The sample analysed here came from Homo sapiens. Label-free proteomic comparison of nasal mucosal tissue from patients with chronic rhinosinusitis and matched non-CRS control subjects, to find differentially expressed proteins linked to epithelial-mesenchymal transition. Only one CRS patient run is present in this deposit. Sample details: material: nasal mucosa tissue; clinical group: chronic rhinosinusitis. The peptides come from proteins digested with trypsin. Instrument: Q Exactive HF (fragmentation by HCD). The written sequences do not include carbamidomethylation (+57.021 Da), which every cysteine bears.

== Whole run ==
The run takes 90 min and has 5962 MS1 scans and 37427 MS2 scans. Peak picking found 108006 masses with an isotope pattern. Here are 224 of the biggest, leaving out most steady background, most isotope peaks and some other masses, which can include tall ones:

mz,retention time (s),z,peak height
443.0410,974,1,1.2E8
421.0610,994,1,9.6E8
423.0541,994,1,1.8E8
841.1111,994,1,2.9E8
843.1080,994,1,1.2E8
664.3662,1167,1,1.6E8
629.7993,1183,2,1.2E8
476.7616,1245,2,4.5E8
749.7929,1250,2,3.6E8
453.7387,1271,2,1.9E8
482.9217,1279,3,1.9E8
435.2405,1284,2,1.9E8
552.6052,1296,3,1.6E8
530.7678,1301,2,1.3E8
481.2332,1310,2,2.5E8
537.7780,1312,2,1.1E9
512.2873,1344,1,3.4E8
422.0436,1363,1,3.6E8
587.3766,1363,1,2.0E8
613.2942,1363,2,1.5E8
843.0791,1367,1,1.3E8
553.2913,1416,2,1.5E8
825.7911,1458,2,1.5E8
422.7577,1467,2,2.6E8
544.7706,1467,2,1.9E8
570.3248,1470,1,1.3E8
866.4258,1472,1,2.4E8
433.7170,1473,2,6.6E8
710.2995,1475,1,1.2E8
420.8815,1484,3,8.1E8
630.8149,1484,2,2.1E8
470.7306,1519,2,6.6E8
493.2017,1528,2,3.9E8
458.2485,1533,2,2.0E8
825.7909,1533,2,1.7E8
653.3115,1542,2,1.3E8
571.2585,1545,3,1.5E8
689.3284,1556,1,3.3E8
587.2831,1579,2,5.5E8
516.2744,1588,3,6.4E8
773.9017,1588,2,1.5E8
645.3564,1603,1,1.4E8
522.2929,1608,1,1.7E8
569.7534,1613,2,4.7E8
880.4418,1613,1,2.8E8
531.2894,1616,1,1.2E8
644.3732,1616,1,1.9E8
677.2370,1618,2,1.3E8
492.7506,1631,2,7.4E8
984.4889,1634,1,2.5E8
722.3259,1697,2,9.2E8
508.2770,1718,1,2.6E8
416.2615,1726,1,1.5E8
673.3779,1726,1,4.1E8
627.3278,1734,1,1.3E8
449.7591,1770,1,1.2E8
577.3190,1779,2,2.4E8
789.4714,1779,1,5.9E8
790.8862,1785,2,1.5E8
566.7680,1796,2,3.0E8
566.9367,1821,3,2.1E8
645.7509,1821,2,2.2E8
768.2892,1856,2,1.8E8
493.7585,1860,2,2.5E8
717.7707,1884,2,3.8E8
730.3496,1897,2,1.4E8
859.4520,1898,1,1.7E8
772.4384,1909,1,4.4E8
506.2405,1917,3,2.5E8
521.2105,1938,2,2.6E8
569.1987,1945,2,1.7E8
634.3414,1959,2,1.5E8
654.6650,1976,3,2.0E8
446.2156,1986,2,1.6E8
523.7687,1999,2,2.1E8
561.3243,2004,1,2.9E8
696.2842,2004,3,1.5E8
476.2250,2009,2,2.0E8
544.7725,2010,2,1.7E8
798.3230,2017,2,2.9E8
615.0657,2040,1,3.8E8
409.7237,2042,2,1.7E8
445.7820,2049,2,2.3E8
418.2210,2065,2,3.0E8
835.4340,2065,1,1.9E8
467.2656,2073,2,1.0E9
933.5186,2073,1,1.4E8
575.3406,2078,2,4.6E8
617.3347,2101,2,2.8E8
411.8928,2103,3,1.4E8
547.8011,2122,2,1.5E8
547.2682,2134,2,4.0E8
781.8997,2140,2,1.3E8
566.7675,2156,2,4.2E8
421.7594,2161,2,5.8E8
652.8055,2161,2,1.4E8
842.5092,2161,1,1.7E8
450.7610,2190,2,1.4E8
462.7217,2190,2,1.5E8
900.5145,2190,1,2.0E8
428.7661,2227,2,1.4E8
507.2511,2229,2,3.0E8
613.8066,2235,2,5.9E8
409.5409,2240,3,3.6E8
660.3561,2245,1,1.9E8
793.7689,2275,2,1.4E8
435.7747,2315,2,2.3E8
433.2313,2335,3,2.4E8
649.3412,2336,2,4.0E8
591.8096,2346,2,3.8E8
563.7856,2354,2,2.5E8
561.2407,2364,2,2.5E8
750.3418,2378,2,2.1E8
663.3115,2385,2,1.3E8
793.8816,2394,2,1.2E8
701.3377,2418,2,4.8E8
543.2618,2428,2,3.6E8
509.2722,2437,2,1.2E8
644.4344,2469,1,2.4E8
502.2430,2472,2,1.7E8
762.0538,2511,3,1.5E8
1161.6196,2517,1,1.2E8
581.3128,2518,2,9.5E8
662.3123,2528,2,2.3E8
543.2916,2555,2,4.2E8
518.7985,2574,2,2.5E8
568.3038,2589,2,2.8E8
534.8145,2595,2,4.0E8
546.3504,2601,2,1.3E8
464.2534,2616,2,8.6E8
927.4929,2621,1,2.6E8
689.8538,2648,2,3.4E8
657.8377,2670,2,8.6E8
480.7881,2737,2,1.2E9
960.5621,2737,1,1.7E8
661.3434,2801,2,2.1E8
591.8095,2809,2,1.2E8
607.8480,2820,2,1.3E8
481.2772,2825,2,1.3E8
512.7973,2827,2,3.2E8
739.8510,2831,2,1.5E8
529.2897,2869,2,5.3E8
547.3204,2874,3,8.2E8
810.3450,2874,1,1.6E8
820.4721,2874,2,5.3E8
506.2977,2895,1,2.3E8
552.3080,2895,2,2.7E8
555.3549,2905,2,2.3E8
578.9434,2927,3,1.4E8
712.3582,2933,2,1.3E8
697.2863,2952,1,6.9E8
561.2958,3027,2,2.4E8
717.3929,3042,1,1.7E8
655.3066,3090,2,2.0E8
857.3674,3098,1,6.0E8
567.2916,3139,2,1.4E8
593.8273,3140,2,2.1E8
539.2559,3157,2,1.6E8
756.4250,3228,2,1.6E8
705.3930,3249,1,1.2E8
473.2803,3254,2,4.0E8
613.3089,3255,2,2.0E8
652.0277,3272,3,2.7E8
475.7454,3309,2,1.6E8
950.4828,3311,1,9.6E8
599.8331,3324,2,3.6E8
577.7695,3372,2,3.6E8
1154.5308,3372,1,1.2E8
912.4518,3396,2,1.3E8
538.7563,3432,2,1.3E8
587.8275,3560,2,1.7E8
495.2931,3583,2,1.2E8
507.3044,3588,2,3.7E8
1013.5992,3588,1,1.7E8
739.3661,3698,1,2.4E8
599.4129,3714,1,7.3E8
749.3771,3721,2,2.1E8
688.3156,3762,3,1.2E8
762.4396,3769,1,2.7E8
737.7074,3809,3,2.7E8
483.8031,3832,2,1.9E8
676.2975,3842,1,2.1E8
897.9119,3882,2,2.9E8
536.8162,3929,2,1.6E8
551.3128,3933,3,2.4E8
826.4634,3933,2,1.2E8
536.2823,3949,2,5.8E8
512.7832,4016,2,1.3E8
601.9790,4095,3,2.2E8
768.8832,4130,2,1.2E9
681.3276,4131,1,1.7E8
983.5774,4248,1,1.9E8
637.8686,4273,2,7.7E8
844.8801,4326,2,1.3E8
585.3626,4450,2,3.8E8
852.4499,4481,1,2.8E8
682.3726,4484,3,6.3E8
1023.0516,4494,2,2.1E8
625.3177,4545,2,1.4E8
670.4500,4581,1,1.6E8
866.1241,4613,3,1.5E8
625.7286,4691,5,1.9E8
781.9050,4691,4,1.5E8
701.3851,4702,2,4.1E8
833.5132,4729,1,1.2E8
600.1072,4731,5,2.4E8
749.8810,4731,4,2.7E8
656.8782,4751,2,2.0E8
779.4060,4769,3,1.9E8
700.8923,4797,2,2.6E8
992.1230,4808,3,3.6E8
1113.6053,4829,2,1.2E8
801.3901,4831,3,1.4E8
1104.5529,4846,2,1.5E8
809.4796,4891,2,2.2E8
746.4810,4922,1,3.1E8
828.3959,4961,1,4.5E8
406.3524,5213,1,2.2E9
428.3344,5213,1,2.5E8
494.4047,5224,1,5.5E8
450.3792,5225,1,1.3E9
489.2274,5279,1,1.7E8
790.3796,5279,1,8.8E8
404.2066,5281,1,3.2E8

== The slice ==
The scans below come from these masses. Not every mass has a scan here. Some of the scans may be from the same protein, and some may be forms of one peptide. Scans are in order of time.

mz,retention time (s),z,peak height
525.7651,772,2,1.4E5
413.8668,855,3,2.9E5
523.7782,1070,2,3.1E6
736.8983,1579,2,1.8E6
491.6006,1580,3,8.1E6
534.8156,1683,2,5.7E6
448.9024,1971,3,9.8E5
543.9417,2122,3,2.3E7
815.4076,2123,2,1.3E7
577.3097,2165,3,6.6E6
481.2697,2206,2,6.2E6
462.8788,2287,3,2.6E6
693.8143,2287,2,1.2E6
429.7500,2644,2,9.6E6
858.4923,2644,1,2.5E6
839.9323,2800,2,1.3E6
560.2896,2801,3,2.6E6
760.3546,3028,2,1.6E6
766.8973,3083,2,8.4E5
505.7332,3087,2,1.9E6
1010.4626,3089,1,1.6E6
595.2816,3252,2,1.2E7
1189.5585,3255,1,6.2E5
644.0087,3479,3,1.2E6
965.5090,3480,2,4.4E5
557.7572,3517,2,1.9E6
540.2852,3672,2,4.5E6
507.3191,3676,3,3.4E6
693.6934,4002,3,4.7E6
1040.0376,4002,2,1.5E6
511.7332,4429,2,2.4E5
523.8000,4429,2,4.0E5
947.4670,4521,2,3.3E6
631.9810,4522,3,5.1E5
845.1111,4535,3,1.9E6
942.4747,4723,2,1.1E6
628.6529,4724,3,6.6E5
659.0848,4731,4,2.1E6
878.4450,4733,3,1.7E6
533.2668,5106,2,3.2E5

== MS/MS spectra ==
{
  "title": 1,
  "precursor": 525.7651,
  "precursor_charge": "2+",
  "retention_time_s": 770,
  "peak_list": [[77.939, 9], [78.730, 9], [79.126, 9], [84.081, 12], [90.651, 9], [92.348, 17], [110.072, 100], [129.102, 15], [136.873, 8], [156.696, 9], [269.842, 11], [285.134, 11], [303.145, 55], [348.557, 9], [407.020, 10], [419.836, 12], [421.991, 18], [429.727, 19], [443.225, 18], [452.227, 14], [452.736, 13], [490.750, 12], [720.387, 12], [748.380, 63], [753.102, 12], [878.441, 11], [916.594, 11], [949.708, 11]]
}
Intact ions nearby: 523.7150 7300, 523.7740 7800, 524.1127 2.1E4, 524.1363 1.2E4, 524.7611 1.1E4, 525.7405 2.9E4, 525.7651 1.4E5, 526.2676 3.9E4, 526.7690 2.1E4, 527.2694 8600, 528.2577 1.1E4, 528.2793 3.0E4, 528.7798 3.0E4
Ion assignments:
303.15	y2
878.44	y7
748.38	b7
443.23	b8²⁺
285.13	y2-H2O
720.39	a7
110.07	imm(H)
Candidates:
  ATGQRPHHF (confidence 0.50)
From: Tryptophan--tRNA ligase, cytoplasmic (WARS1, P23381), if the peptide is right

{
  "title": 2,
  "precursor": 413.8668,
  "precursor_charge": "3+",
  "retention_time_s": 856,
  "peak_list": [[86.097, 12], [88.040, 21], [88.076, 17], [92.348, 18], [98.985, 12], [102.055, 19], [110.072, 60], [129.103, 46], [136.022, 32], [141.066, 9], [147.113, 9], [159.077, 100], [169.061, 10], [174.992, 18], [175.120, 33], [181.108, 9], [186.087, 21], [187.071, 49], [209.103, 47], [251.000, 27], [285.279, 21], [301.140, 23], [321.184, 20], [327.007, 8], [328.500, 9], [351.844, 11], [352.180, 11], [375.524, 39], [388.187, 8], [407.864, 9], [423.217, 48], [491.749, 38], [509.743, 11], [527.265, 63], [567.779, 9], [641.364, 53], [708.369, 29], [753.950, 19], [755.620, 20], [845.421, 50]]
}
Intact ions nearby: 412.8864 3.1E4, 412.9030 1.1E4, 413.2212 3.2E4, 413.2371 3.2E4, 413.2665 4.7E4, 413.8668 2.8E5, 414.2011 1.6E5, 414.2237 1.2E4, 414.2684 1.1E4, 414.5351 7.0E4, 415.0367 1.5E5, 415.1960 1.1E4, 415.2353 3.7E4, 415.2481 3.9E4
Ion assignments:
175.12	y1
708.37	y5
845.42	y6
423.22	y6²⁺
491.75	y7²⁺
527.27	y8²⁺
351.84	y8³⁺
375.52	y9³⁺
187.07	b2
169.06	b2-H2O
88.04	a1
159.08	a2
407.86	precursor-H2O³⁺
181.11	internal AH-CO
209.10	internal AH
102.06	imm(E)
110.07	imm(H)
352.18	y8³⁺ 13C
Candidates:
  DAAHHEEFKR (confidence 0.99)
From: Nucleobindin-1 (NUCB1, Q02818)

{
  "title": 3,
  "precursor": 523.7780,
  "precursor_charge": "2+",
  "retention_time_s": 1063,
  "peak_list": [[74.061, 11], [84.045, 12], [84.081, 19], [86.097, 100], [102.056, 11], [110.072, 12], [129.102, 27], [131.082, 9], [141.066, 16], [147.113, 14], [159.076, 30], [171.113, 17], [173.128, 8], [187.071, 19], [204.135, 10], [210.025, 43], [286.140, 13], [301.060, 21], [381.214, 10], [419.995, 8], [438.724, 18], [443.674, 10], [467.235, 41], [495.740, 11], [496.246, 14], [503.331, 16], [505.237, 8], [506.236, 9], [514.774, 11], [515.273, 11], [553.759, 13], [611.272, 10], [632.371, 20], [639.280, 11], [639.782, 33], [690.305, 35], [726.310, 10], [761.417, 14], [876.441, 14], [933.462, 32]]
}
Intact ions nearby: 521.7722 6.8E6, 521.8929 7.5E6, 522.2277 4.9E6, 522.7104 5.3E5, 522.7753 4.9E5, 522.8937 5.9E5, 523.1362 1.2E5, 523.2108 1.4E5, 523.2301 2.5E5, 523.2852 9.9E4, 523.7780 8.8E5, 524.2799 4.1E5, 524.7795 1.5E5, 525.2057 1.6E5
Ion assignments:
147.11	y1
503.33	y4
632.37	y5
761.42	y6
381.21	y6²⁺
876.44	y7
438.72	y7²⁺
933.46	y8
467.24	y8²⁺
171.11	b2
286.14	b3
129.10	y1-H2O
514.77	precursor-H2O²⁺
74.06	imm(T)
84.05	imm(E-H2O)
84.08	imm(K-NH3)
86.10	imm(L/I)
102.06	imm(E)
515.27	precursor-H2O²⁺ 13C
Candidates:
  LGDEETVRK (confidence 0.99)
From: Phosphoglycerate mutase 1 (PGAM1, P18669) (or a close relative)

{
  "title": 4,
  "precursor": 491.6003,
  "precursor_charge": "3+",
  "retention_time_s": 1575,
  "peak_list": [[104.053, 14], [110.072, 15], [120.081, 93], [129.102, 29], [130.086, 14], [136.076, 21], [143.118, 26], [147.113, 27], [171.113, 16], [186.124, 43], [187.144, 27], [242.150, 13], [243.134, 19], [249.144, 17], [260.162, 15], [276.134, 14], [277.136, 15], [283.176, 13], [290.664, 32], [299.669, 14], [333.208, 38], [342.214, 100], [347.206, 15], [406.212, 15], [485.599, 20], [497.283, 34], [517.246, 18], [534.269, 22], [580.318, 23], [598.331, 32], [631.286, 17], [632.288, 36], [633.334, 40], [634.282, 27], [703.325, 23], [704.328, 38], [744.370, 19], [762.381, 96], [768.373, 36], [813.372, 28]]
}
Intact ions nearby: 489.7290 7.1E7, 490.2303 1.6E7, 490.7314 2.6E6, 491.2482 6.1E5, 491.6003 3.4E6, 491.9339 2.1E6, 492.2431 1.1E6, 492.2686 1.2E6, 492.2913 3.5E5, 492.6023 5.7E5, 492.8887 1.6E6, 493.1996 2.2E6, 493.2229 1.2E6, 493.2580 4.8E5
Ion assignments:
147.11	y1
406.21	y3
534.27	y4
633.33	y5
762.38	y6
497.28	b4
249.14	b4²⁺
598.33	b5
299.67	b5²⁺
129.10	y1-H2O
130.09	y1-NH3
517.25	y4-NH3
744.37	y6-H2O
580.32	b5-H2O
290.66	b5-H2O²⁺
347.21	b6-H2O²⁺
485.60	precursor-H2O³⁺
104.05	imm(M)
Candidates:
  RKPDTIEVQQMK (confidence 0.99)
From: Moesin (MSN, P26038) (or a close relative)

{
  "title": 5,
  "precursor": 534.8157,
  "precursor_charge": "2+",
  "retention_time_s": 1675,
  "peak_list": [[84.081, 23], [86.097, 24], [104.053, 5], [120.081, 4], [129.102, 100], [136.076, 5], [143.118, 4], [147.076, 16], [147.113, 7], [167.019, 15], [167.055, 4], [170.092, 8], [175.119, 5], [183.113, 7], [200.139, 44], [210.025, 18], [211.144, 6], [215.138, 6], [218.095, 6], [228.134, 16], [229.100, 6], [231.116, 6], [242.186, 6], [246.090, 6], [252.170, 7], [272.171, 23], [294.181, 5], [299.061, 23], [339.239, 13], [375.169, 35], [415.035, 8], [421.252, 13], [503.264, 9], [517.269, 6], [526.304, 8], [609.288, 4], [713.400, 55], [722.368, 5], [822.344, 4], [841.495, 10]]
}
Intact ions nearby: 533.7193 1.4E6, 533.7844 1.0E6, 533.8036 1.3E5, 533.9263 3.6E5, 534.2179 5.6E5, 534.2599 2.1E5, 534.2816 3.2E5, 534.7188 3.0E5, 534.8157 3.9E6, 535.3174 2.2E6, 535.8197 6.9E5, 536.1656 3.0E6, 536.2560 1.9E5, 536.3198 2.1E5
Ion assignments:
147.08	y1
375.17	y3
503.26	y4
713.40	y6
841.50	y7
421.25	y7²⁺
228.13	b2
200.14	a2
526.30	precursor-NH3²⁺
211.14	internal PI
229.10	internal PM
242.19	internal LK
339.24	internal LKP
84.08	imm(K-NH3)
86.10	imm(L/I)
104.05	imm(M)
Candidates:
  NLKPIKPMQ (confidence 0.98)
From: Phosphoglycerate mutase 1 (PGAM1, P18669) (or a close relative)

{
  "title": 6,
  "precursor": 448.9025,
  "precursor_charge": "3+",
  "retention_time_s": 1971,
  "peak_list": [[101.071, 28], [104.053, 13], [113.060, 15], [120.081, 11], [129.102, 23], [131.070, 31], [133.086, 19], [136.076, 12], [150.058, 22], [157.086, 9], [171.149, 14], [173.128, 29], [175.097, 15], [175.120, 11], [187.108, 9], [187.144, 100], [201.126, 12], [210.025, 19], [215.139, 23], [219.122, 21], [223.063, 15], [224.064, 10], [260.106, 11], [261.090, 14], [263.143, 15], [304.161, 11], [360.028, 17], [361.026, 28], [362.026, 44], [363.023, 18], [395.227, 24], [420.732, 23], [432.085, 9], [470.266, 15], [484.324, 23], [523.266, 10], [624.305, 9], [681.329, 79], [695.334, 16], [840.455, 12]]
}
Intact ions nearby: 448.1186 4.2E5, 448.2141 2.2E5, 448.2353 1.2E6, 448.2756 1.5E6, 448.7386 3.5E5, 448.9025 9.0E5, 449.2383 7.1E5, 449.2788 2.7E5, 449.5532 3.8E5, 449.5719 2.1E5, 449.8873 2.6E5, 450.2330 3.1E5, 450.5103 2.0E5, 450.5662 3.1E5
Ion assignments:
150.06	y1
840.46	b7
420.73	b7²⁺
470.27	b8²⁺
260.11	y2-H2O
261.09	y2-NH3
101.07	imm(Q)
104.05	imm(M)
Candidates:
  RKPDTIEVQQM (confidence 0.70)
From: Moesin (MSN, P26038) (or a close relative), if the peptide is right

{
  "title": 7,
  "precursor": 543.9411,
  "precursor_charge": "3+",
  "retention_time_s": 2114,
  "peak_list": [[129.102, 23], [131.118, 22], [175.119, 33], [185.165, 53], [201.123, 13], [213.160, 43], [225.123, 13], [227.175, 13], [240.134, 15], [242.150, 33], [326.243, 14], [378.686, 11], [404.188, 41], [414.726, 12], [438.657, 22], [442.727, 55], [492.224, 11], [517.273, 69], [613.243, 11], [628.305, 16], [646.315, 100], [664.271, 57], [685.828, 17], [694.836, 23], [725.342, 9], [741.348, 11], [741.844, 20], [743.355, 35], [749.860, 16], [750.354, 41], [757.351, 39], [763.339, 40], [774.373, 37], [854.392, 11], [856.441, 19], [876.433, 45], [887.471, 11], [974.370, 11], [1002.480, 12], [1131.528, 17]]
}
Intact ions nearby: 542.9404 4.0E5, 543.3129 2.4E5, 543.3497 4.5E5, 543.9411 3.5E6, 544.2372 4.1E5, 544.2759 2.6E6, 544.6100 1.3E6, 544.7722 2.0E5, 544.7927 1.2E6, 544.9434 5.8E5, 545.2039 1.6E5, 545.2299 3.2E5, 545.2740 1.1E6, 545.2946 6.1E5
Ion assignments:
175.12	y1
404.19	y3
517.27	y4
646.32	y5
774.37	y6
1002.48	y8
1131.53	y9
694.84	y11²⁺
242.15	b2
743.36	b6
856.44	b7
628.31	y5-H2O
757.35	y6-NH3
378.69	y6-H2O²⁺
685.83	y11-H2O²⁺
749.86	y12-H2O²⁺
750.35	y12-NH3²⁺
225.12	b2-NH3
725.34	b6-H2O
Candidates:
  LQEKEDLQELNDR (confidence 0.99)
From: Prelamin-A/C (LMNA, P02545)

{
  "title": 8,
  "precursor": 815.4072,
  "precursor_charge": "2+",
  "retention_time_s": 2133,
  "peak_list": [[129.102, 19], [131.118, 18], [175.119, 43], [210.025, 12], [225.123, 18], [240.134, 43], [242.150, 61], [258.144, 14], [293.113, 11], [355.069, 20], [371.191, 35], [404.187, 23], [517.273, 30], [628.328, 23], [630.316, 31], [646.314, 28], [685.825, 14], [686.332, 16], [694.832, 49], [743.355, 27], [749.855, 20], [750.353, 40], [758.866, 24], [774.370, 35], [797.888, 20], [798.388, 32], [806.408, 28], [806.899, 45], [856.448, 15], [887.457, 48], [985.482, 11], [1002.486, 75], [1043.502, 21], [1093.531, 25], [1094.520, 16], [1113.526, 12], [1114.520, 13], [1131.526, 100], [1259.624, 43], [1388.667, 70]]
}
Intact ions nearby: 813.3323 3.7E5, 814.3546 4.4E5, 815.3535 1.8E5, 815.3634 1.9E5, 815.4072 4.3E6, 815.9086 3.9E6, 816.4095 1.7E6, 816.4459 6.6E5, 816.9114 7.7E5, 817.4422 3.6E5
The same neutral mass as scan 7, at another charge and at about the same time. Shared peaks include scan 7's y1, y3, y4, y5, y6, y8, y9 and y11²⁺.
Ion assignments:
175.12	y1
404.19	y3
517.27	y4
646.31	y5
774.37	y6
887.46	y7
1002.49	y8
1131.53	y9
1259.62	y10
630.32	y10²⁺
1388.67	y11
694.83	y11²⁺
758.87	y12²⁺
242.15	b2
371.19	b3
628.33	b5
743.36	b6
856.45	b7
1113.53	b9
685.83	y11-H2O²⁺
686.33	y11-NH3²⁺
749.86	y12-H2O²⁺
750.35	y12-NH3²⁺
225.12	b2-NH3
806.41	precursor-H2O²⁺
806.90	precursor-NH3²⁺
240.13	internal EK-H2O
258.14	internal EK
1114.52	b9 13C
Candidates:
  LQEKEDLQELNDR (confidence 0.99)
From: Prelamin-A/C (LMNA, P02545)

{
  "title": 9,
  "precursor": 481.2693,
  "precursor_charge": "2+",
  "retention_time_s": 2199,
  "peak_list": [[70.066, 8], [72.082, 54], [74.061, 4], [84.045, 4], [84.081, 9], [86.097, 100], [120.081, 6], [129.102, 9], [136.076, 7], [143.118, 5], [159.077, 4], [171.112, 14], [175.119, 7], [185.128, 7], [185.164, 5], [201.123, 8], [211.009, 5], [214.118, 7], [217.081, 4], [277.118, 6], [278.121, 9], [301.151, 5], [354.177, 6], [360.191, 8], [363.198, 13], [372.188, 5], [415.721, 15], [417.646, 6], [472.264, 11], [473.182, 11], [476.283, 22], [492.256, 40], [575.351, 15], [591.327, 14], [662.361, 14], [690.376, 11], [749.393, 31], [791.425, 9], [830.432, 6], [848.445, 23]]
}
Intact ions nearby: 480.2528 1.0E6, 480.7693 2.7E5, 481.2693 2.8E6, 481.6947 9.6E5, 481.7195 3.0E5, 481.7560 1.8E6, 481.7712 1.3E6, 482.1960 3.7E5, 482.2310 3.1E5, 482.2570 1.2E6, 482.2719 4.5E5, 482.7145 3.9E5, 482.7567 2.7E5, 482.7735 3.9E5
Ion assignments:
175.12	y1
363.20	y3
476.28	y4
575.35	y5
690.38	y6
791.43	y7
848.45	y8
171.11	b2
830.43	y8-H2O
415.72	y8-H2O²⁺
143.12	a2
472.26	precursor-H2O²⁺
159.08	internal GT
201.12	internal LS
217.08	internal TD
72.08	imm(V)
74.06	imm(T)
86.10	imm(L/I)
Candidates:
  IGTDVLSTR (confidence 0.99)
From: Mast cell carboxypeptidase A (CPA3, P15088)

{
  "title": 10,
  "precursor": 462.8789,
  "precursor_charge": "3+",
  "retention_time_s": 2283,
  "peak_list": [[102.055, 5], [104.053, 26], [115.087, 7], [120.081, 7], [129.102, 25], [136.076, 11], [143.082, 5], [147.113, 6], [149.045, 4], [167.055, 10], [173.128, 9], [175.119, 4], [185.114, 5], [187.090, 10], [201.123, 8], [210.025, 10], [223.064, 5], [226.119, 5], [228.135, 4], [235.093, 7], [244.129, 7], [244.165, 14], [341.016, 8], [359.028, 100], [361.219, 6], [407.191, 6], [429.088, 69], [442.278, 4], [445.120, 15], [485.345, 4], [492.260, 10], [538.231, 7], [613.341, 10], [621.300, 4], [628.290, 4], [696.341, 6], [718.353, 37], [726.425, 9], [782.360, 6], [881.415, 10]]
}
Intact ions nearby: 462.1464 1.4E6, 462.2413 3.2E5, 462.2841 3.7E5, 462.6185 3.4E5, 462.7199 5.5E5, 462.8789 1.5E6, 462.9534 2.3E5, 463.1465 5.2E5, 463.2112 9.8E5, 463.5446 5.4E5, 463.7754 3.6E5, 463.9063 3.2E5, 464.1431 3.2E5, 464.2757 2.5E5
Ion assignments:
175.12	y1
361.22	y3
492.26	y4
621.30	y5
718.35	y6
881.42	y7
628.29	y10²⁺
235.09	a2
407.19	internal DKY
538.23	internal MDKY
102.06	imm(E)
104.05	imm(M)
136.08	imm(Y)
Candidates:
  MMDKYPEMVSR (confidence 0.99)
From: Mast cell carboxypeptidase A (CPA3, P15088)

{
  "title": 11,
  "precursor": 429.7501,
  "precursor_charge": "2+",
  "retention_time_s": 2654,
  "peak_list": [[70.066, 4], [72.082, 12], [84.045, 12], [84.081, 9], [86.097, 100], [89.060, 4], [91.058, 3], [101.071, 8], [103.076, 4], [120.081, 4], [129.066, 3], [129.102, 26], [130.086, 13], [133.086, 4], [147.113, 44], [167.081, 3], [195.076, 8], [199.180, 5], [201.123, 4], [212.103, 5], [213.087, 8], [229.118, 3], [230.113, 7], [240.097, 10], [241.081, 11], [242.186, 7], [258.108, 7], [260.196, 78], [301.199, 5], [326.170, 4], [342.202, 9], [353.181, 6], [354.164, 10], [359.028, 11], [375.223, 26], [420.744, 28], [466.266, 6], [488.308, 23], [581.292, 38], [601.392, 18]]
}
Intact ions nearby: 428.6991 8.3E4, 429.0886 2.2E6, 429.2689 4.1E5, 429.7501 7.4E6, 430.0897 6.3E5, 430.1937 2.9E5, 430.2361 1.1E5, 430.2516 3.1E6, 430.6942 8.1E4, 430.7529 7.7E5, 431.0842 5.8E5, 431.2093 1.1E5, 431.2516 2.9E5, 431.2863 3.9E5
Ion assignments:
147.11	y1
260.20	y2
375.22	y3
488.31	y4
601.39	y5
301.20	y5²⁺
258.11	b2
129.10	y1-H2O
130.09	y1-NH3
242.19	y2-H2O
240.10	b2-H2O
241.08	b2-NH3
353.18	b3-H2O
354.16	b3-NH3
466.27	b4-H2O
581.29	b5-H2O
101.07	a1
230.11	a2
420.74	precursor-H2O²⁺
201.12	internal LD-CO
229.12	internal LD
342.20	internal LLD
84.05	imm(E-H2O)
84.08	imm(K-NH3)
86.10	imm(L/I)
Candidates:
  QELLDIK (confidence 0.99)
From: Prelamin-A/C (LMNA, P02545)

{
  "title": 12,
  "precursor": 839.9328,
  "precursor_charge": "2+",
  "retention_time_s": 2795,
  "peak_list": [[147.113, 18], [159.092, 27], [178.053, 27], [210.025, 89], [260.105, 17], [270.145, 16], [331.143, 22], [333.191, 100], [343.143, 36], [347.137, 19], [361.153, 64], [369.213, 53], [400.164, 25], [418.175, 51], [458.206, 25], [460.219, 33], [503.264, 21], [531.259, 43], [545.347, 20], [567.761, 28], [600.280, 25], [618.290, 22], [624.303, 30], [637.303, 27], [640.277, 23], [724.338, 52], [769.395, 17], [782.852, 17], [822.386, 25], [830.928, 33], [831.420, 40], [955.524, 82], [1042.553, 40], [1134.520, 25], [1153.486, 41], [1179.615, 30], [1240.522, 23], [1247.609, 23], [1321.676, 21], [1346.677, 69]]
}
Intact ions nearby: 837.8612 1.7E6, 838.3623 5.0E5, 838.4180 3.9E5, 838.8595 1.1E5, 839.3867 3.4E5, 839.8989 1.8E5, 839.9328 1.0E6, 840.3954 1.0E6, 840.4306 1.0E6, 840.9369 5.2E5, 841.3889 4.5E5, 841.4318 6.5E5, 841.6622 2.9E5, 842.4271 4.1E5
Ion assignments:
147.11	y1
333.19	y2
545.35	y4
955.52	y8
1042.55	y9
1179.62	y10
637.30	b8
724.34	b9
1134.52	b13
567.76	b13²⁺
1247.61	b14
624.30	b14²⁺
1346.68	b15
830.93	precursor-H2O²⁺
831.42	precursor-NH3²⁺
159.09	imm(W)
Candidates:
  AAGAGATHSPPTDLVWK (confidence 0.90)
From: Prelamin-A/C (LMNA, P02545)

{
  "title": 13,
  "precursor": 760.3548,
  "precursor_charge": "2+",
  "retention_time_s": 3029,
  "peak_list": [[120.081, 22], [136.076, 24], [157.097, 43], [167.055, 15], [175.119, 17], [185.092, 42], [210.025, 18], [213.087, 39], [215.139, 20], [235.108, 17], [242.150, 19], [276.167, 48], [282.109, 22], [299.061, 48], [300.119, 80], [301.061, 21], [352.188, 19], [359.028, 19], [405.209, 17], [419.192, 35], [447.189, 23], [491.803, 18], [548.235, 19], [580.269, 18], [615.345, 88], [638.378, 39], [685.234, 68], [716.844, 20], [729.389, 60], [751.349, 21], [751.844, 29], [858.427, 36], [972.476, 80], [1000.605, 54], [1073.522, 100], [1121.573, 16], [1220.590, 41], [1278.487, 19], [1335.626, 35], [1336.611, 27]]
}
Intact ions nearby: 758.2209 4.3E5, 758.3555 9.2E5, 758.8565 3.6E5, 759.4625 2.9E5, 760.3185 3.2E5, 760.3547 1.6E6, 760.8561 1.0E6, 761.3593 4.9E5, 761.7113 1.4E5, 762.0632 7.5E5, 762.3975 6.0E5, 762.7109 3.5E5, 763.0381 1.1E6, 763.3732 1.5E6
Ion assignments:
175.12	y1
276.17	y2
405.21	y3
615.35	y5
729.39	y6
858.43	y7
972.48	y8
1073.52	y9
1220.59	y10
1335.63	y11
716.84	y12²⁺
185.09	b2
300.12	b3
447.19	b4
548.24	b5
282.11	b3-H2O
157.10	a2
419.19	a4
751.35	precursor-H2O²⁺
751.84	precursor-NH3²⁺
213.09	internal PD
120.08	imm(F)
Candidates:
  SPDFTNENPLETR (confidence 0.99)
From: Sodium/potassium-transporting ATPase subunit alpha-1 (ATP1A1, P05023)

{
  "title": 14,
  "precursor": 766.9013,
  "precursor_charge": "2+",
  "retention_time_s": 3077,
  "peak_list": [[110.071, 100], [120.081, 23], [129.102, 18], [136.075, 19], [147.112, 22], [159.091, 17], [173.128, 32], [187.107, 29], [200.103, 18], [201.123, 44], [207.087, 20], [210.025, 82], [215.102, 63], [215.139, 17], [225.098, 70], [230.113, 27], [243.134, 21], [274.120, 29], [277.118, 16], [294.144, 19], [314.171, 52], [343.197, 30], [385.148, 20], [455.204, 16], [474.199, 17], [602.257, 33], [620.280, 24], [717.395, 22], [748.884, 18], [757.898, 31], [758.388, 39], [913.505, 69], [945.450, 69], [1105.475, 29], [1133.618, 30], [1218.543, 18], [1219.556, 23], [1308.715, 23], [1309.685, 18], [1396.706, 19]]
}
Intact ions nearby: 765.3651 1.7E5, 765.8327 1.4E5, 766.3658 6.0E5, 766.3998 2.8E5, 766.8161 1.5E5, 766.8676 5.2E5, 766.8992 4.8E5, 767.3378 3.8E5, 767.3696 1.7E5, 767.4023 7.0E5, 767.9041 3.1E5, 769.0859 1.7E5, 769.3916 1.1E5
Ion assignments:
147.11	y1
913.51	y9
225.10	b2
620.28	b5
129.10	y1-H2O
207.09	b2-H2O
455.20	b4-H2O
757.90	precursor-H2O²⁺
758.39	precursor-NH3²⁺
110.07	imm(H)
120.08	imm(F)
Candidates:
  HSTFFPALQGAQTK (confidence 0.50)
From: Tryptophan--tRNA ligase, cytoplasmic (WARS1, P23381), if the peptide is right

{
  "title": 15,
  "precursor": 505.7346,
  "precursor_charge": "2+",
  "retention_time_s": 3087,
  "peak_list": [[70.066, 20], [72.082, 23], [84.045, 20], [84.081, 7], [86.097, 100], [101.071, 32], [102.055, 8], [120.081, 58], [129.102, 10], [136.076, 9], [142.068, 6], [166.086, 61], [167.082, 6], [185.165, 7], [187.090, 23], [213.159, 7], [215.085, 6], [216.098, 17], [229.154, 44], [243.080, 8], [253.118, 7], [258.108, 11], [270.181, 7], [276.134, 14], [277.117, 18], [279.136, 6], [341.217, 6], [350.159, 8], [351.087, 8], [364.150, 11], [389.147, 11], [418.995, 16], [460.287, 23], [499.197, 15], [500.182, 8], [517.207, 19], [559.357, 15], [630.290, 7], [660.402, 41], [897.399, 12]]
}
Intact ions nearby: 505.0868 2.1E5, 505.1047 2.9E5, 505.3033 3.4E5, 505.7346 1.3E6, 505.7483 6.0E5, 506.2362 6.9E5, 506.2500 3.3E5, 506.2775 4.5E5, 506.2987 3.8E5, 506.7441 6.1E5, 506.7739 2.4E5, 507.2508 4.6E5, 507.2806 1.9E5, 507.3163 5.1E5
Ion assignments:
166.09	y1
389.15	b3
517.21	b4
630.29	b5
276.13	y2-H2O
277.12	y2-NH3
364.15	y3-NH3
243.08	b2-NH3
499.20	b4-H2O
500.18	b4-NH3
101.07	a1
216.10	internal SQ
258.11	internal EQ
84.05	imm(E-H2O)
86.10	imm(L/I)
102.06	imm(E)
120.08	imm(F)
Candidates:
  QMEQISQF (confidence 0.98)
From: Transgelin-2 (TAGLN2, P37802) (or a close relative)

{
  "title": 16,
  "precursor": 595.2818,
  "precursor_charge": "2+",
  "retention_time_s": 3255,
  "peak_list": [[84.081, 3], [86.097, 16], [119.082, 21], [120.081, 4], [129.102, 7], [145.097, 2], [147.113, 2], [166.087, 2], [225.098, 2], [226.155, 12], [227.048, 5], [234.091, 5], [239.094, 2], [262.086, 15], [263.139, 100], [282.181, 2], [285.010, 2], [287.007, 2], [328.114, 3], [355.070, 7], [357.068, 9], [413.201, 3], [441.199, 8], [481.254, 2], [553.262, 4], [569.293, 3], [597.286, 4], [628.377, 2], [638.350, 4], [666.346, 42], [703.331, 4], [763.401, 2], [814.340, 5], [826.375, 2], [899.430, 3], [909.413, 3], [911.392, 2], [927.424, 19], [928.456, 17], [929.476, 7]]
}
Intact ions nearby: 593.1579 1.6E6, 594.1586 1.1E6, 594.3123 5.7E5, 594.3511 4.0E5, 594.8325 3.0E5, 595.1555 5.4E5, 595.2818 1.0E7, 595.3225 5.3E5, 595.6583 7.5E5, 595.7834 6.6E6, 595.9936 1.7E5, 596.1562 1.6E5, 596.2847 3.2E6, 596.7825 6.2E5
Ion assignments:
166.09	y1
263.14	y2
703.33	y6
262.09	b2
814.34	b7
927.42	b8
909.41	b8-H2O
234.09	a2
899.43	a8
226.16	internal PK
328.11	internal PDD
441.20	internal PDDL
553.26	internal PKPDD
666.35	internal PKPDDL
84.08	imm(K-NH3)
86.10	imm(L/I)
120.08	imm(F)
Candidates:
  TCPKPDDLPF (confidence 0.99)
From: Beta-2-glycoprotein 1 (APOH, P02749)

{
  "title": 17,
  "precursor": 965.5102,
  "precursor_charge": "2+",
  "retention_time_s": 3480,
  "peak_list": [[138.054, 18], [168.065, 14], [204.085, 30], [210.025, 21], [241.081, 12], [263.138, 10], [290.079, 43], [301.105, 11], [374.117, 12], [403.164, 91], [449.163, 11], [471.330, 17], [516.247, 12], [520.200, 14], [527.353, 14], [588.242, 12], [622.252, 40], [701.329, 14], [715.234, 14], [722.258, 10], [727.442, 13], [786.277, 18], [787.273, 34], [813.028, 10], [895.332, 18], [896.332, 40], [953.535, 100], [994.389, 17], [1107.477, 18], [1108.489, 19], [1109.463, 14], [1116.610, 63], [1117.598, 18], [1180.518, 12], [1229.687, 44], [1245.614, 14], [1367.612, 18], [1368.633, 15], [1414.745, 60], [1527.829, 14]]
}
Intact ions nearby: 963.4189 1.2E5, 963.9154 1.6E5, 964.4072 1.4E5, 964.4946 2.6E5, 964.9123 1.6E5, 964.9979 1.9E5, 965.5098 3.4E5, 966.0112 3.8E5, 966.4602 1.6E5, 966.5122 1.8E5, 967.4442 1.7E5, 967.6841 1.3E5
Ion assignments:
471.33	y4
727.44	y7
953.54	y9
1116.61	y10
1229.69	y11
1414.75	y13
1527.83	y14
290.08	b2
403.16	b3
516.25	b4
701.33	b6
Candidates:
  CELINALYPEGQAPVKK (confidence 0.99)
From: Transgelin-2 (TAGLN2, P37802)

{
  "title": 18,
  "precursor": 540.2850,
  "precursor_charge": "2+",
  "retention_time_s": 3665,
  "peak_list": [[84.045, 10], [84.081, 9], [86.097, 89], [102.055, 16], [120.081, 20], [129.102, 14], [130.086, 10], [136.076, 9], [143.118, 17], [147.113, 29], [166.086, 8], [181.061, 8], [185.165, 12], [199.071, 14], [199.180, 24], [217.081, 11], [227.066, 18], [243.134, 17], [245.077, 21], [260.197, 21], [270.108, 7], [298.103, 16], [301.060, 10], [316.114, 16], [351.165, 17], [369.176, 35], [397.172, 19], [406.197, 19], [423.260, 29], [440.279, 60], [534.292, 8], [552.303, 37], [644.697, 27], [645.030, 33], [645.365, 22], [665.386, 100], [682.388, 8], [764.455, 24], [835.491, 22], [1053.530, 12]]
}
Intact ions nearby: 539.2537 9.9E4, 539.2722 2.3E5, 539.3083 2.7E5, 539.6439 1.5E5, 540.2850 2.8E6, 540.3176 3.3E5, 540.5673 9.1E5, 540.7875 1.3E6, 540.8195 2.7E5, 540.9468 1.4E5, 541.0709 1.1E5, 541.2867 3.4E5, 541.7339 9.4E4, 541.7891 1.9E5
Ion assignments:
147.11	y1
260.20	y2
423.26	y3
552.30	y4
665.39	y5
764.46	y6
835.49	y7
245.08	b2
316.11	b3
129.10	y1-H2O
130.09	y1-NH3
534.29	y4-H2O
227.07	b2-H2O
298.10	b3-H2O
397.17	b4-H2O
102.06	a1
217.08	a2
243.13	internal LE
406.20	internal LEY
84.05	imm(E-H2O)
84.08	imm(K-NH3)
86.10	imm(L/I)
136.08	imm(Y)
Candidates:
  EDAVLEYLK (confidence 0.99)
From: Moesin (MSN, P26038)

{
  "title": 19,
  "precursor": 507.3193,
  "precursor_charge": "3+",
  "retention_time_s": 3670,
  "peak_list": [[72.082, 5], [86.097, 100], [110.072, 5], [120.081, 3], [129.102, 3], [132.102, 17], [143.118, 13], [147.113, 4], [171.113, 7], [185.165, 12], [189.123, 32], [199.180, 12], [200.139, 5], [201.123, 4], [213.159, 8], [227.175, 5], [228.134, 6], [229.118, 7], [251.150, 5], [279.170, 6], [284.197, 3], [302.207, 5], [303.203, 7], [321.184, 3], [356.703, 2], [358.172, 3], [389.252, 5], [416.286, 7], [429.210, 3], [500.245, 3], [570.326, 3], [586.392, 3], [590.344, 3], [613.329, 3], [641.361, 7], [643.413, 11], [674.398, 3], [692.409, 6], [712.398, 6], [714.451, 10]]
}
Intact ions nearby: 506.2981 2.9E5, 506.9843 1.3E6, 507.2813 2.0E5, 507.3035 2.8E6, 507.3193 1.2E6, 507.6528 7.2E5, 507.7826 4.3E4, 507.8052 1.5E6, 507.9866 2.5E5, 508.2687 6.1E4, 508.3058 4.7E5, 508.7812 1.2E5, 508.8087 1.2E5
Ion assignments:
147.11	y1
303.20	y3
416.29	y4
586.39	y6
643.41	y7
714.45	y8
590.34	y12²⁺
227.18	b2
692.41	b6
129.10	y1-H2O
674.40	b6-H2O
199.18	a2
143.12	internal GI-CO
171.11	internal GI
201.12	internal SL
228.13	internal GGI
251.15	internal IH
72.08	imm(V)
86.10	imm(L/I)
110.07	imm(H)
Candidates:
  LLIHQSLAGGIIGVK isolated at M+1 (confidence 0.90)
From: Heterogeneous nuclear ribonucleoprotein K (HNRNPK, P61978)
Likely interfering peptide: LVAASQAALGL, 2+, precursor 507.30. Ions: y1 132.10, y2 189.12, b2 213.16, b3 284.20, y3 302.21, b6 570.33, b7 641.36, b8 712.40

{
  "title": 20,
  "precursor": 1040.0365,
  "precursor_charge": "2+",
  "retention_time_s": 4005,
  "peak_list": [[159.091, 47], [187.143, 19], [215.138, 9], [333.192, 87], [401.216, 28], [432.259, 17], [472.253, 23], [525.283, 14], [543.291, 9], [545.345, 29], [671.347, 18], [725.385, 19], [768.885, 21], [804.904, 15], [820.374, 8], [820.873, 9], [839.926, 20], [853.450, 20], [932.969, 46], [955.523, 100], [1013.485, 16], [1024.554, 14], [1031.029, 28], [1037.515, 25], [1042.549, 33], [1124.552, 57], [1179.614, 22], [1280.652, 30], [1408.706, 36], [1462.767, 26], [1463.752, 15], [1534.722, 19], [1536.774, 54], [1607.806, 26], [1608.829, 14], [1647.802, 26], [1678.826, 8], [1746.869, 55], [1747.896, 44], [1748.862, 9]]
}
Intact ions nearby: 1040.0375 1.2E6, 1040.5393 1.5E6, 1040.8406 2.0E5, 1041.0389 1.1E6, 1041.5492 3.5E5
Against scan 12, this peptide measures about 400.21 Da heavier. Shared peaks include scan 12's y2, y4, y8, y9 and y10. Shifted by that mass: scan 12's b8 to 1037.52 (b11 here), b9 to 1124.55 (b12 here), b13 to 1534.72 (b16 here), b14 to 1647.80 (b17 here), b15 to 1746.87 (b18 here).
Ion assignments:
333.19	y2
432.26	y3
545.35	y4
955.52	y8
1042.55	y9
1179.61	y10
1280.65	y11
1408.71	y13
1536.77	y15
768.89	y15²⁺
1607.81	y16
1678.83	y17
839.93	y17²⁺
932.97	y18²⁺
215.14	b2
401.22	b3
472.25	b4
543.29	b5
671.35	b7
1037.52	b11
1124.55	b12
1534.72	b16
1647.80	b17
1746.87	b18
1024.55	y9-H2O
525.28	b5-H2O
187.14	a2
1031.03	precursor-H2O²⁺
159.09	imm(W)
Candidates:
  TIWAAGAGATHSPPTDLVWK (confidence 0.99)
From: Prelamin-A/C (LMNA, P02545)

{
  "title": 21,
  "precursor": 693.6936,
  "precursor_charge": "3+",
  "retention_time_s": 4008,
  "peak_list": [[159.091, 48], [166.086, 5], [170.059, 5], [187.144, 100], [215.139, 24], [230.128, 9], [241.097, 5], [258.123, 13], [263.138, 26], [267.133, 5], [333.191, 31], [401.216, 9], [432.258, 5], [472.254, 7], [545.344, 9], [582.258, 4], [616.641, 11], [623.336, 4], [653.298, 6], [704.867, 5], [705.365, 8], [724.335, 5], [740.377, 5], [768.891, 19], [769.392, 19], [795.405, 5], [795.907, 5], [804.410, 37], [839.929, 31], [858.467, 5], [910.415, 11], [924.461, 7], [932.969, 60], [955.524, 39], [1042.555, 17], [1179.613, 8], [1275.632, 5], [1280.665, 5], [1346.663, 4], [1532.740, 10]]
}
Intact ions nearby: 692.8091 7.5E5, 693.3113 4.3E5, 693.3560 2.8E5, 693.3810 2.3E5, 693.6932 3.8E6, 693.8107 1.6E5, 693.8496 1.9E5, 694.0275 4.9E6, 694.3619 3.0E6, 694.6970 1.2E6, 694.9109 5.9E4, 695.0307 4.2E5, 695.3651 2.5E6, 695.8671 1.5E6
Same neutral mass as scan 20, in a different charge state and at about the same time. Shared peaks include scan 20's y4, y8, y9, y10, y11, y15²⁺, y17²⁺ and y18²⁺.
Ion assignments:
333.19	y2
432.26	y3
545.34	y4
858.47	y7
955.52	y8
1042.56	y9
1179.61	y10
1280.67	y11
704.87	y13²⁺
740.38	y14²⁺
768.89	y15²⁺
804.41	y16²⁺
839.93	y17²⁺
932.97	y18²⁺
215.14	b2
401.22	b3
472.25	b4
795.41	y16-H2O²⁺
924.46	y18-NH3²⁺
187.14	a2
230.13	internal WA-CO
258.12	internal WA
623.34	internal PPTDLV
159.09	imm(W)
705.37	y13²⁺ 13C
769.39	y15²⁺ 13C
795.91	y16-H2O²⁺ 13C
Candidates:
  TIWAAGAGATHSPPTDLVWK (confidence 0.99)
From: Prelamin-A/C (LMNA, P02545)

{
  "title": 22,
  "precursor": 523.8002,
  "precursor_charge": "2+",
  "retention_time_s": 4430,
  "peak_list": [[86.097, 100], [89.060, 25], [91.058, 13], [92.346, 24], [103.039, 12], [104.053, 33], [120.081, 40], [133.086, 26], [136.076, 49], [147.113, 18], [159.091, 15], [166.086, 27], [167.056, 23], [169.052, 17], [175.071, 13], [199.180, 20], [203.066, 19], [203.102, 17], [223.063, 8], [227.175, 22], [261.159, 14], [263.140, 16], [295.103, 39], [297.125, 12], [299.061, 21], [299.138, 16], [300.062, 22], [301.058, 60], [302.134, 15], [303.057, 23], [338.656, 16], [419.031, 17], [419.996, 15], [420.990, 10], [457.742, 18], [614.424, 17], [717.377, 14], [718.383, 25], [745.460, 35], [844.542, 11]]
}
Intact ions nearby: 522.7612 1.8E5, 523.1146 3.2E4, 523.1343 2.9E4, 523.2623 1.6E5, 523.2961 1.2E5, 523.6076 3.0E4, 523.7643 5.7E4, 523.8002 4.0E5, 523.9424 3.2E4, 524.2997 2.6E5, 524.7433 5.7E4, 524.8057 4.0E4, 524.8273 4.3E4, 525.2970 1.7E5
Ion assignments:
147.11	y1
614.42	y5
745.46	y6
203.07	b2
302.13	b3
175.07	a2
86.10	imm(L/I)
104.05	imm(M)
Candidates:
  SDVMQLLLK (confidence 0.60)
From: Importin-5 (IPO5, O00410), if the peptide is right

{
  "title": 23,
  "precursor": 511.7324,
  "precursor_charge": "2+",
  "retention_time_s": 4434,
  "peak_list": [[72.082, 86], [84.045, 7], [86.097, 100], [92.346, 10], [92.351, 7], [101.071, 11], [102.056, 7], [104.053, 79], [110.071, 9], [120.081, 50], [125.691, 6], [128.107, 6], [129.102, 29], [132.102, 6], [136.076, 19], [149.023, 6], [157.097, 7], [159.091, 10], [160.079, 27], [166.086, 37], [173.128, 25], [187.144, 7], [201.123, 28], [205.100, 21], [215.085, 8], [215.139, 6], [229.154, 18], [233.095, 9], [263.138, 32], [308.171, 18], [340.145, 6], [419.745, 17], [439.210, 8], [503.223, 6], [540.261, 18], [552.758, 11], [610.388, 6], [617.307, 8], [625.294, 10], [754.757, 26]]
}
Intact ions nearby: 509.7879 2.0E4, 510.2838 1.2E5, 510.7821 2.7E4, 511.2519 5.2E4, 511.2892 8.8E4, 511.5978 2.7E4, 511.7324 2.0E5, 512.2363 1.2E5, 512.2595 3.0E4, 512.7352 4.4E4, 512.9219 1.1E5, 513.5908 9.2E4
Ion assignments:
166.09	y1
233.10	b2
540.26	b5
215.09	b2-H2O
205.10	a2
503.22	precursor-NH3²⁺
173.13	internal TV-CO
201.12	internal TV
308.17	internal VAH
340.15	internal AHM
439.21	internal VAHM
72.08	imm(V)
104.05	imm(M)
110.07	imm(H)
120.08	imm(F)
159.09	imm(W)
Candidates:
  MTVAHMWF (confidence 0.50)
From: Sodium/potassium-transporting ATPase subunit alpha-1 (ATP1A1, P05023) (or a close relative), if the peptide is right

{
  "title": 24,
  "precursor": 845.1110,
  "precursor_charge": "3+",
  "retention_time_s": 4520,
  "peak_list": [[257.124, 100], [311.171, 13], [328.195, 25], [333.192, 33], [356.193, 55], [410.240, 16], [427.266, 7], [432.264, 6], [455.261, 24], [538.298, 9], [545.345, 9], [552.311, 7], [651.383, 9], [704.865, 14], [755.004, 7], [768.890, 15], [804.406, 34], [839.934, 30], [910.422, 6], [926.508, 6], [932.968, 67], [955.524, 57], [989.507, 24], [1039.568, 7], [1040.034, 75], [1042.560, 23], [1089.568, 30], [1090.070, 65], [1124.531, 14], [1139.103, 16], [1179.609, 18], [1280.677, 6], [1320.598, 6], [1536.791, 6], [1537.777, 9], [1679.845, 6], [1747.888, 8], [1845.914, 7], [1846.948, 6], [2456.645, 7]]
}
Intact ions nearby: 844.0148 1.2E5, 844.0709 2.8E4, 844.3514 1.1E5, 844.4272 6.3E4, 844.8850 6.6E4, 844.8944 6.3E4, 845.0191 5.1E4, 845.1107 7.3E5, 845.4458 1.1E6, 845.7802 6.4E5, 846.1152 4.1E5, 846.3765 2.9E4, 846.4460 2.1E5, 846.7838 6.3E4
Compared with scan 21, this peptide measures about 454.25 Da heavier. Shared peaks include scan 21's y9, y10, y11, y13²⁺, y15²⁺, y16²⁺, y17²⁺ and y18²⁺. Shifted by that mass: scan 21's b4 to 926.51 (b9 here).
Ion assignments:
333.19	y2
432.26	y3
545.35	y4
955.52	y8
1042.56	y9
1179.61	y10
1280.68	y11
704.87	y13²⁺
1536.79	y15
768.89	y15²⁺
804.41	y16²⁺
839.93	y17²⁺
932.97	y18²⁺
989.51	y19²⁺
1040.03	y20²⁺
1089.57	y21²⁺
1139.10	y22²⁺
257.12	b3
356.19	b4
455.26	b5
926.51	b9
538.30	b6-H2O
651.38	b7-H2O
328.20	a4
427.27	a5
1090.07	y21²⁺ 13C
Candidates:
  AGQVVTIWAAGAGATHSPPTDLVWK (confidence 0.99)
From: Prelamin-A/C (LMNA, P02545)

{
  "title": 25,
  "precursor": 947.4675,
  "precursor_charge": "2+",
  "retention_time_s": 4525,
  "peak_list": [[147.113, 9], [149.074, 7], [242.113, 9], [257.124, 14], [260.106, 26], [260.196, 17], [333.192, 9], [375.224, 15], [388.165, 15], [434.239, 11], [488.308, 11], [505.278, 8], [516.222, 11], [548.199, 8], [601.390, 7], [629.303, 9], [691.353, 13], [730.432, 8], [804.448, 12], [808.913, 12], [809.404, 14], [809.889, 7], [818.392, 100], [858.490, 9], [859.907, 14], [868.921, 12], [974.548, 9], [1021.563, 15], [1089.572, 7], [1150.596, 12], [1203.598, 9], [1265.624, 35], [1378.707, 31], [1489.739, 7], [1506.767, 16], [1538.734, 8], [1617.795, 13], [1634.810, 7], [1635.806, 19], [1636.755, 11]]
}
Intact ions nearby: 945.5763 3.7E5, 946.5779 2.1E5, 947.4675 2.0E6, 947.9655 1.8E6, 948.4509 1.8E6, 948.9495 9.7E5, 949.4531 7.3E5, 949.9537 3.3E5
Compared with scan 11, this peptide measures about 1035.43 Da heavier. The peaks in common include scan 11's y1, y2, y3, y4 and y5.
Ion assignments:
147.11	y1
260.20	y2
375.22	y3
488.31	y4
601.39	y5
730.43	y6
858.49	y7
1021.56	y8
1150.60	y9
1265.62	y10
1378.71	y11
1506.77	y12
1634.81	y13
260.11	b2
388.17	b3
516.22	b4
629.30	b5
1489.74	y12-NH3
1617.80	y13-NH3
808.91	y13-H2O²⁺
809.40	y13-NH3²⁺
257.12	internal QQ
Candidates:
  MQQQLDEYQELLDIK (confidence 0.99)
From: Prelamin-A/C (LMNA, P02545)

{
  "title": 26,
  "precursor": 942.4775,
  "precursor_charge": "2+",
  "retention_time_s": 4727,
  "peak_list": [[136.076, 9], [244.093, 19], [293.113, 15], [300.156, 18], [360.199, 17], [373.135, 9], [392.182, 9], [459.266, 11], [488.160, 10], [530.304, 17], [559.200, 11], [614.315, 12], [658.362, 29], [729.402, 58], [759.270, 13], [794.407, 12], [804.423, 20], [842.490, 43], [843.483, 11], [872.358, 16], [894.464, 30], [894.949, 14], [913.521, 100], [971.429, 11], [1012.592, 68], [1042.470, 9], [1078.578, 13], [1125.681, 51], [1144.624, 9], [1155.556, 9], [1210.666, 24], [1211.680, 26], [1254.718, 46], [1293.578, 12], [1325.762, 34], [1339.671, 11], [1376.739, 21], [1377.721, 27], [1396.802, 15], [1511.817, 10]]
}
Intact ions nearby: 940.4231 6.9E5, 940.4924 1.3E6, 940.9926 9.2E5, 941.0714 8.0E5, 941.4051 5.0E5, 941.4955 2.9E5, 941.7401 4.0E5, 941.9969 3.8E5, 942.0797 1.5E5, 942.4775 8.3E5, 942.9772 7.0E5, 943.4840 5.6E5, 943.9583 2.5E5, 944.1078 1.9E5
Ion assignments:
360.20	y3
459.27	y4
530.30	y5
658.36	y6
729.40	y7
842.49	y8
913.52	y9
1012.59	y10
1125.68	y11
1254.72	y12
1325.76	y13
1396.80	y14
1511.82	y15
244.09	b2
373.14	b3
488.16	b4
559.20	b5
759.27	b7
872.36	b8
971.43	b9
1042.47	b10
1155.56	b11
Candidates:
  NEEDAAELVALAQAVNAR (confidence 0.99)
From: Ubiquitin-like modifier-activating enzyme 1 (UBA1, P22314)

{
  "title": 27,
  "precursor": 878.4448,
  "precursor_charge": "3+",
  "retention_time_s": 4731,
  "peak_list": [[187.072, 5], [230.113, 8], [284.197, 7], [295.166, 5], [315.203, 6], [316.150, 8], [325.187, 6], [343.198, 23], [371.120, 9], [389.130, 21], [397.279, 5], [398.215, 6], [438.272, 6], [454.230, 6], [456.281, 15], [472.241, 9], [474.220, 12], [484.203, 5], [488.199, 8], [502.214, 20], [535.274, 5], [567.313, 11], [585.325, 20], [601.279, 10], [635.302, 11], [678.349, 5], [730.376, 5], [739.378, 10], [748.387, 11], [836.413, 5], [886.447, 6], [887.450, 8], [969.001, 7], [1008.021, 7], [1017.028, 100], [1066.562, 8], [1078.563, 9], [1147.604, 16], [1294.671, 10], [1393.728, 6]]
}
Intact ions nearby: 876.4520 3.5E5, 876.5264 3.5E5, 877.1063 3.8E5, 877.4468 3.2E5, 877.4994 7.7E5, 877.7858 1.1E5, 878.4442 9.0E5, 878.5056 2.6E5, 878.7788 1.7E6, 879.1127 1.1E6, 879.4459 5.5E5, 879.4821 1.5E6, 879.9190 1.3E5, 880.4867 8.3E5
Ion assignments:
398.22	y3
535.27	y4
836.41	y7
1147.60	y10
1294.67	y11
1393.73	y12
1017.03	y18²⁺
1066.56	y19²⁺
187.07	b2
389.13	b4
502.21	b5
601.28	b6
1008.02	y18-H2O²⁺
371.12	b4-H2O
484.20	b5-H2O
474.22	a5
284.20	internal LGI
316.15	internal SDI
454.23	internal PPAST
Candidates:
  ADSDIVPPASTWVFPTLGIMHHNK (confidence 0.90)
From: Elongation factor 1-gamma (EEF1G, P26641)

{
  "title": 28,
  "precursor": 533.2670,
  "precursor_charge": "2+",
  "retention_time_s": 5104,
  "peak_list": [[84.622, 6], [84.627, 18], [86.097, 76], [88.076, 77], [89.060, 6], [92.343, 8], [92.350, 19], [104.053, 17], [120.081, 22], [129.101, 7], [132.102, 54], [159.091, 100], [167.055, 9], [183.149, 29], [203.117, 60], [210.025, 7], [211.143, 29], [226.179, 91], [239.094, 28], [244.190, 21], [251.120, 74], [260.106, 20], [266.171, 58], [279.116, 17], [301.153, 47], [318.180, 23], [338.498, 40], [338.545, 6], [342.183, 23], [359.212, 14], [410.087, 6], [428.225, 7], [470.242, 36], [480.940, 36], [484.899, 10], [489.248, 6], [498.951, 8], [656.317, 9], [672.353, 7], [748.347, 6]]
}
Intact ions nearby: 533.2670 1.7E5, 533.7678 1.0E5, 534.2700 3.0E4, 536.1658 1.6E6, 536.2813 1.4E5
Ion assignments:
132.10	y1
318.18	y2
279.12	b2
489.25	b4
748.35	b6
428.23	y3-H2O
251.12	a2
342.18	internal MPI
470.24	internal PIMQ
656.32	internal PIMQW
86.10	imm(L/I)
104.05	imm(M)
120.08	imm(F)
159.09	imm(W)
Candidates:
  FMPIMQWL (confidence 0.65)
From: Ubiquitin-like modifier-activating enzyme 1 (UBA1, P22314), if the peptide is right

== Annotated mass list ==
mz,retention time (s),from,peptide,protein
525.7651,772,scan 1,ATGQRPHHF (only a guess),"WARS1, if the peptide is right"
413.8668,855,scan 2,DAAHHEEFKR,NUCB1
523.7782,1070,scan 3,LGDEETVRK,PGAM1 (or a close relative)
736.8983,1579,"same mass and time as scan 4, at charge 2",RKPDTIEVQQMK,MSN (or a close relative)
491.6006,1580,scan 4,RKPDTIEVQQMK,MSN (or a close relative)
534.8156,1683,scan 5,NLKPIKPMQ,PGAM1 (or a close relative)
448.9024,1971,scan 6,RKPDTIEVQQM (uncertain),"MSN (or a close relative), if the peptide is right"
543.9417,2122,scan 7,LQEKEDLQELNDR,LMNA
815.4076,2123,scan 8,LQEKEDLQELNDR,LMNA
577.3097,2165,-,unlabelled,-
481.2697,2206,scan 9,IGTDVLSTR,CPA3
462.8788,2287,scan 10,MMDKYPEMVSR,CPA3
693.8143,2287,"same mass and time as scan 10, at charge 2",MMDKYPEMVSR,CPA3
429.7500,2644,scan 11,QELLDIK,LMNA
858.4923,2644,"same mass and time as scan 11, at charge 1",QELLDIK,LMNA
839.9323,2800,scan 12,AAGAGATHSPPTDLVWK,LMNA
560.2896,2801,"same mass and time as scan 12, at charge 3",AAGAGATHSPPTDLVWK,LMNA
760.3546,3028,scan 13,SPDFTNENPLETR,ATP1A1
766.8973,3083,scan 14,HSTFFPALQGAQTK (uncertain),"WARS1, if the peptide is right"
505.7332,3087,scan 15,QMEQISQF,TAGLN2 (or a close relative)
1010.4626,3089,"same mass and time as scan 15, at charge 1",QMEQISQF,TAGLN2 (or a close relative)
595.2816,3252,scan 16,TCPKPDDLPF,APOH
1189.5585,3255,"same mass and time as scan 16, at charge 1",TCPKPDDLPF,APOH
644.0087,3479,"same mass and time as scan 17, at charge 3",CELINALYPEGQAPVKK,TAGLN2
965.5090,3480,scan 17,CELINALYPEGQAPVKK,TAGLN2
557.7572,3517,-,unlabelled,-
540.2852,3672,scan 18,EDAVLEYLK,MSN
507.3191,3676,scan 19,LLIHQSLAGGIIGVK isolated at M+1,HNRNPK
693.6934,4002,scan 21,TIWAAGAGATHSPPTDLVWK,LMNA
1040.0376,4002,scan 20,TIWAAGAGATHSPPTDLVWK,LMNA
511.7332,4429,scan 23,MTVAHMWF (only a guess),"ATP1A1 (or a close relative), if the peptide is right"
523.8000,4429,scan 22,SDVMQLLLK (uncertain),"IPO5, if the peptide is right"
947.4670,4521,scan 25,MQQQLDEYQELLDIK,LMNA
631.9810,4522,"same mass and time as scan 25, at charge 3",MQQQLDEYQELLDIK,LMNA
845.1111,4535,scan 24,AGQVVTIWAAGAGATHSPPTDLVWK,LMNA
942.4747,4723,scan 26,NEEDAAELVALAQAVNAR,UBA1
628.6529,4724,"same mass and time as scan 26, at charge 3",NEEDAAELVALAQAVNAR,UBA1
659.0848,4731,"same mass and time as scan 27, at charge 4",ADSDIVPPASTWVFPTLGIMHHNK,EEF1G
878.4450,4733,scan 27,ADSDIVPPASTWVFPTLGIMHHNK,EEF1G
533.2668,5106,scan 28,FMPIMQWL (uncertain),"UBA1, if the peptide is right"

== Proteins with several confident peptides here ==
- Scans 3 and 5: 2 peptides of Phosphoglycerate mutase 1 (PGAM1, P18669). These scans cover residues 223-231 and 233-241 of its 254 residues. Each could also come from a close relative.
- Scans 4 and 18: 2 peptides of Moesin (MSN, P26038). These scans cover residues 185-193 and 295-306 of its 577 residues. 1 of the peptides could also come from a close relative. Scan 6 may belong here too.
- Scans 7, 8, 11, 12, 20, 21, 24 and 25: 6 peptides of Prelamin-A/C (LMNA, P02545). These scans cover residues 29-41, 352-366 and 491-515 of its 664 residues.
- Scans 9 and 10: 2 peptides of Mast cell carboxypeptidase A (CPA3, P15088). These scans cover residues 132-142 and 333-341 of its 417 residues.
- Scans 15 and 17: 2 peptides of Transgelin-2 (TAGLN2, P37802). These scans cover residues 63-79 and 89-96 of its 199 residues. 1 of the peptides could also come from a close relative.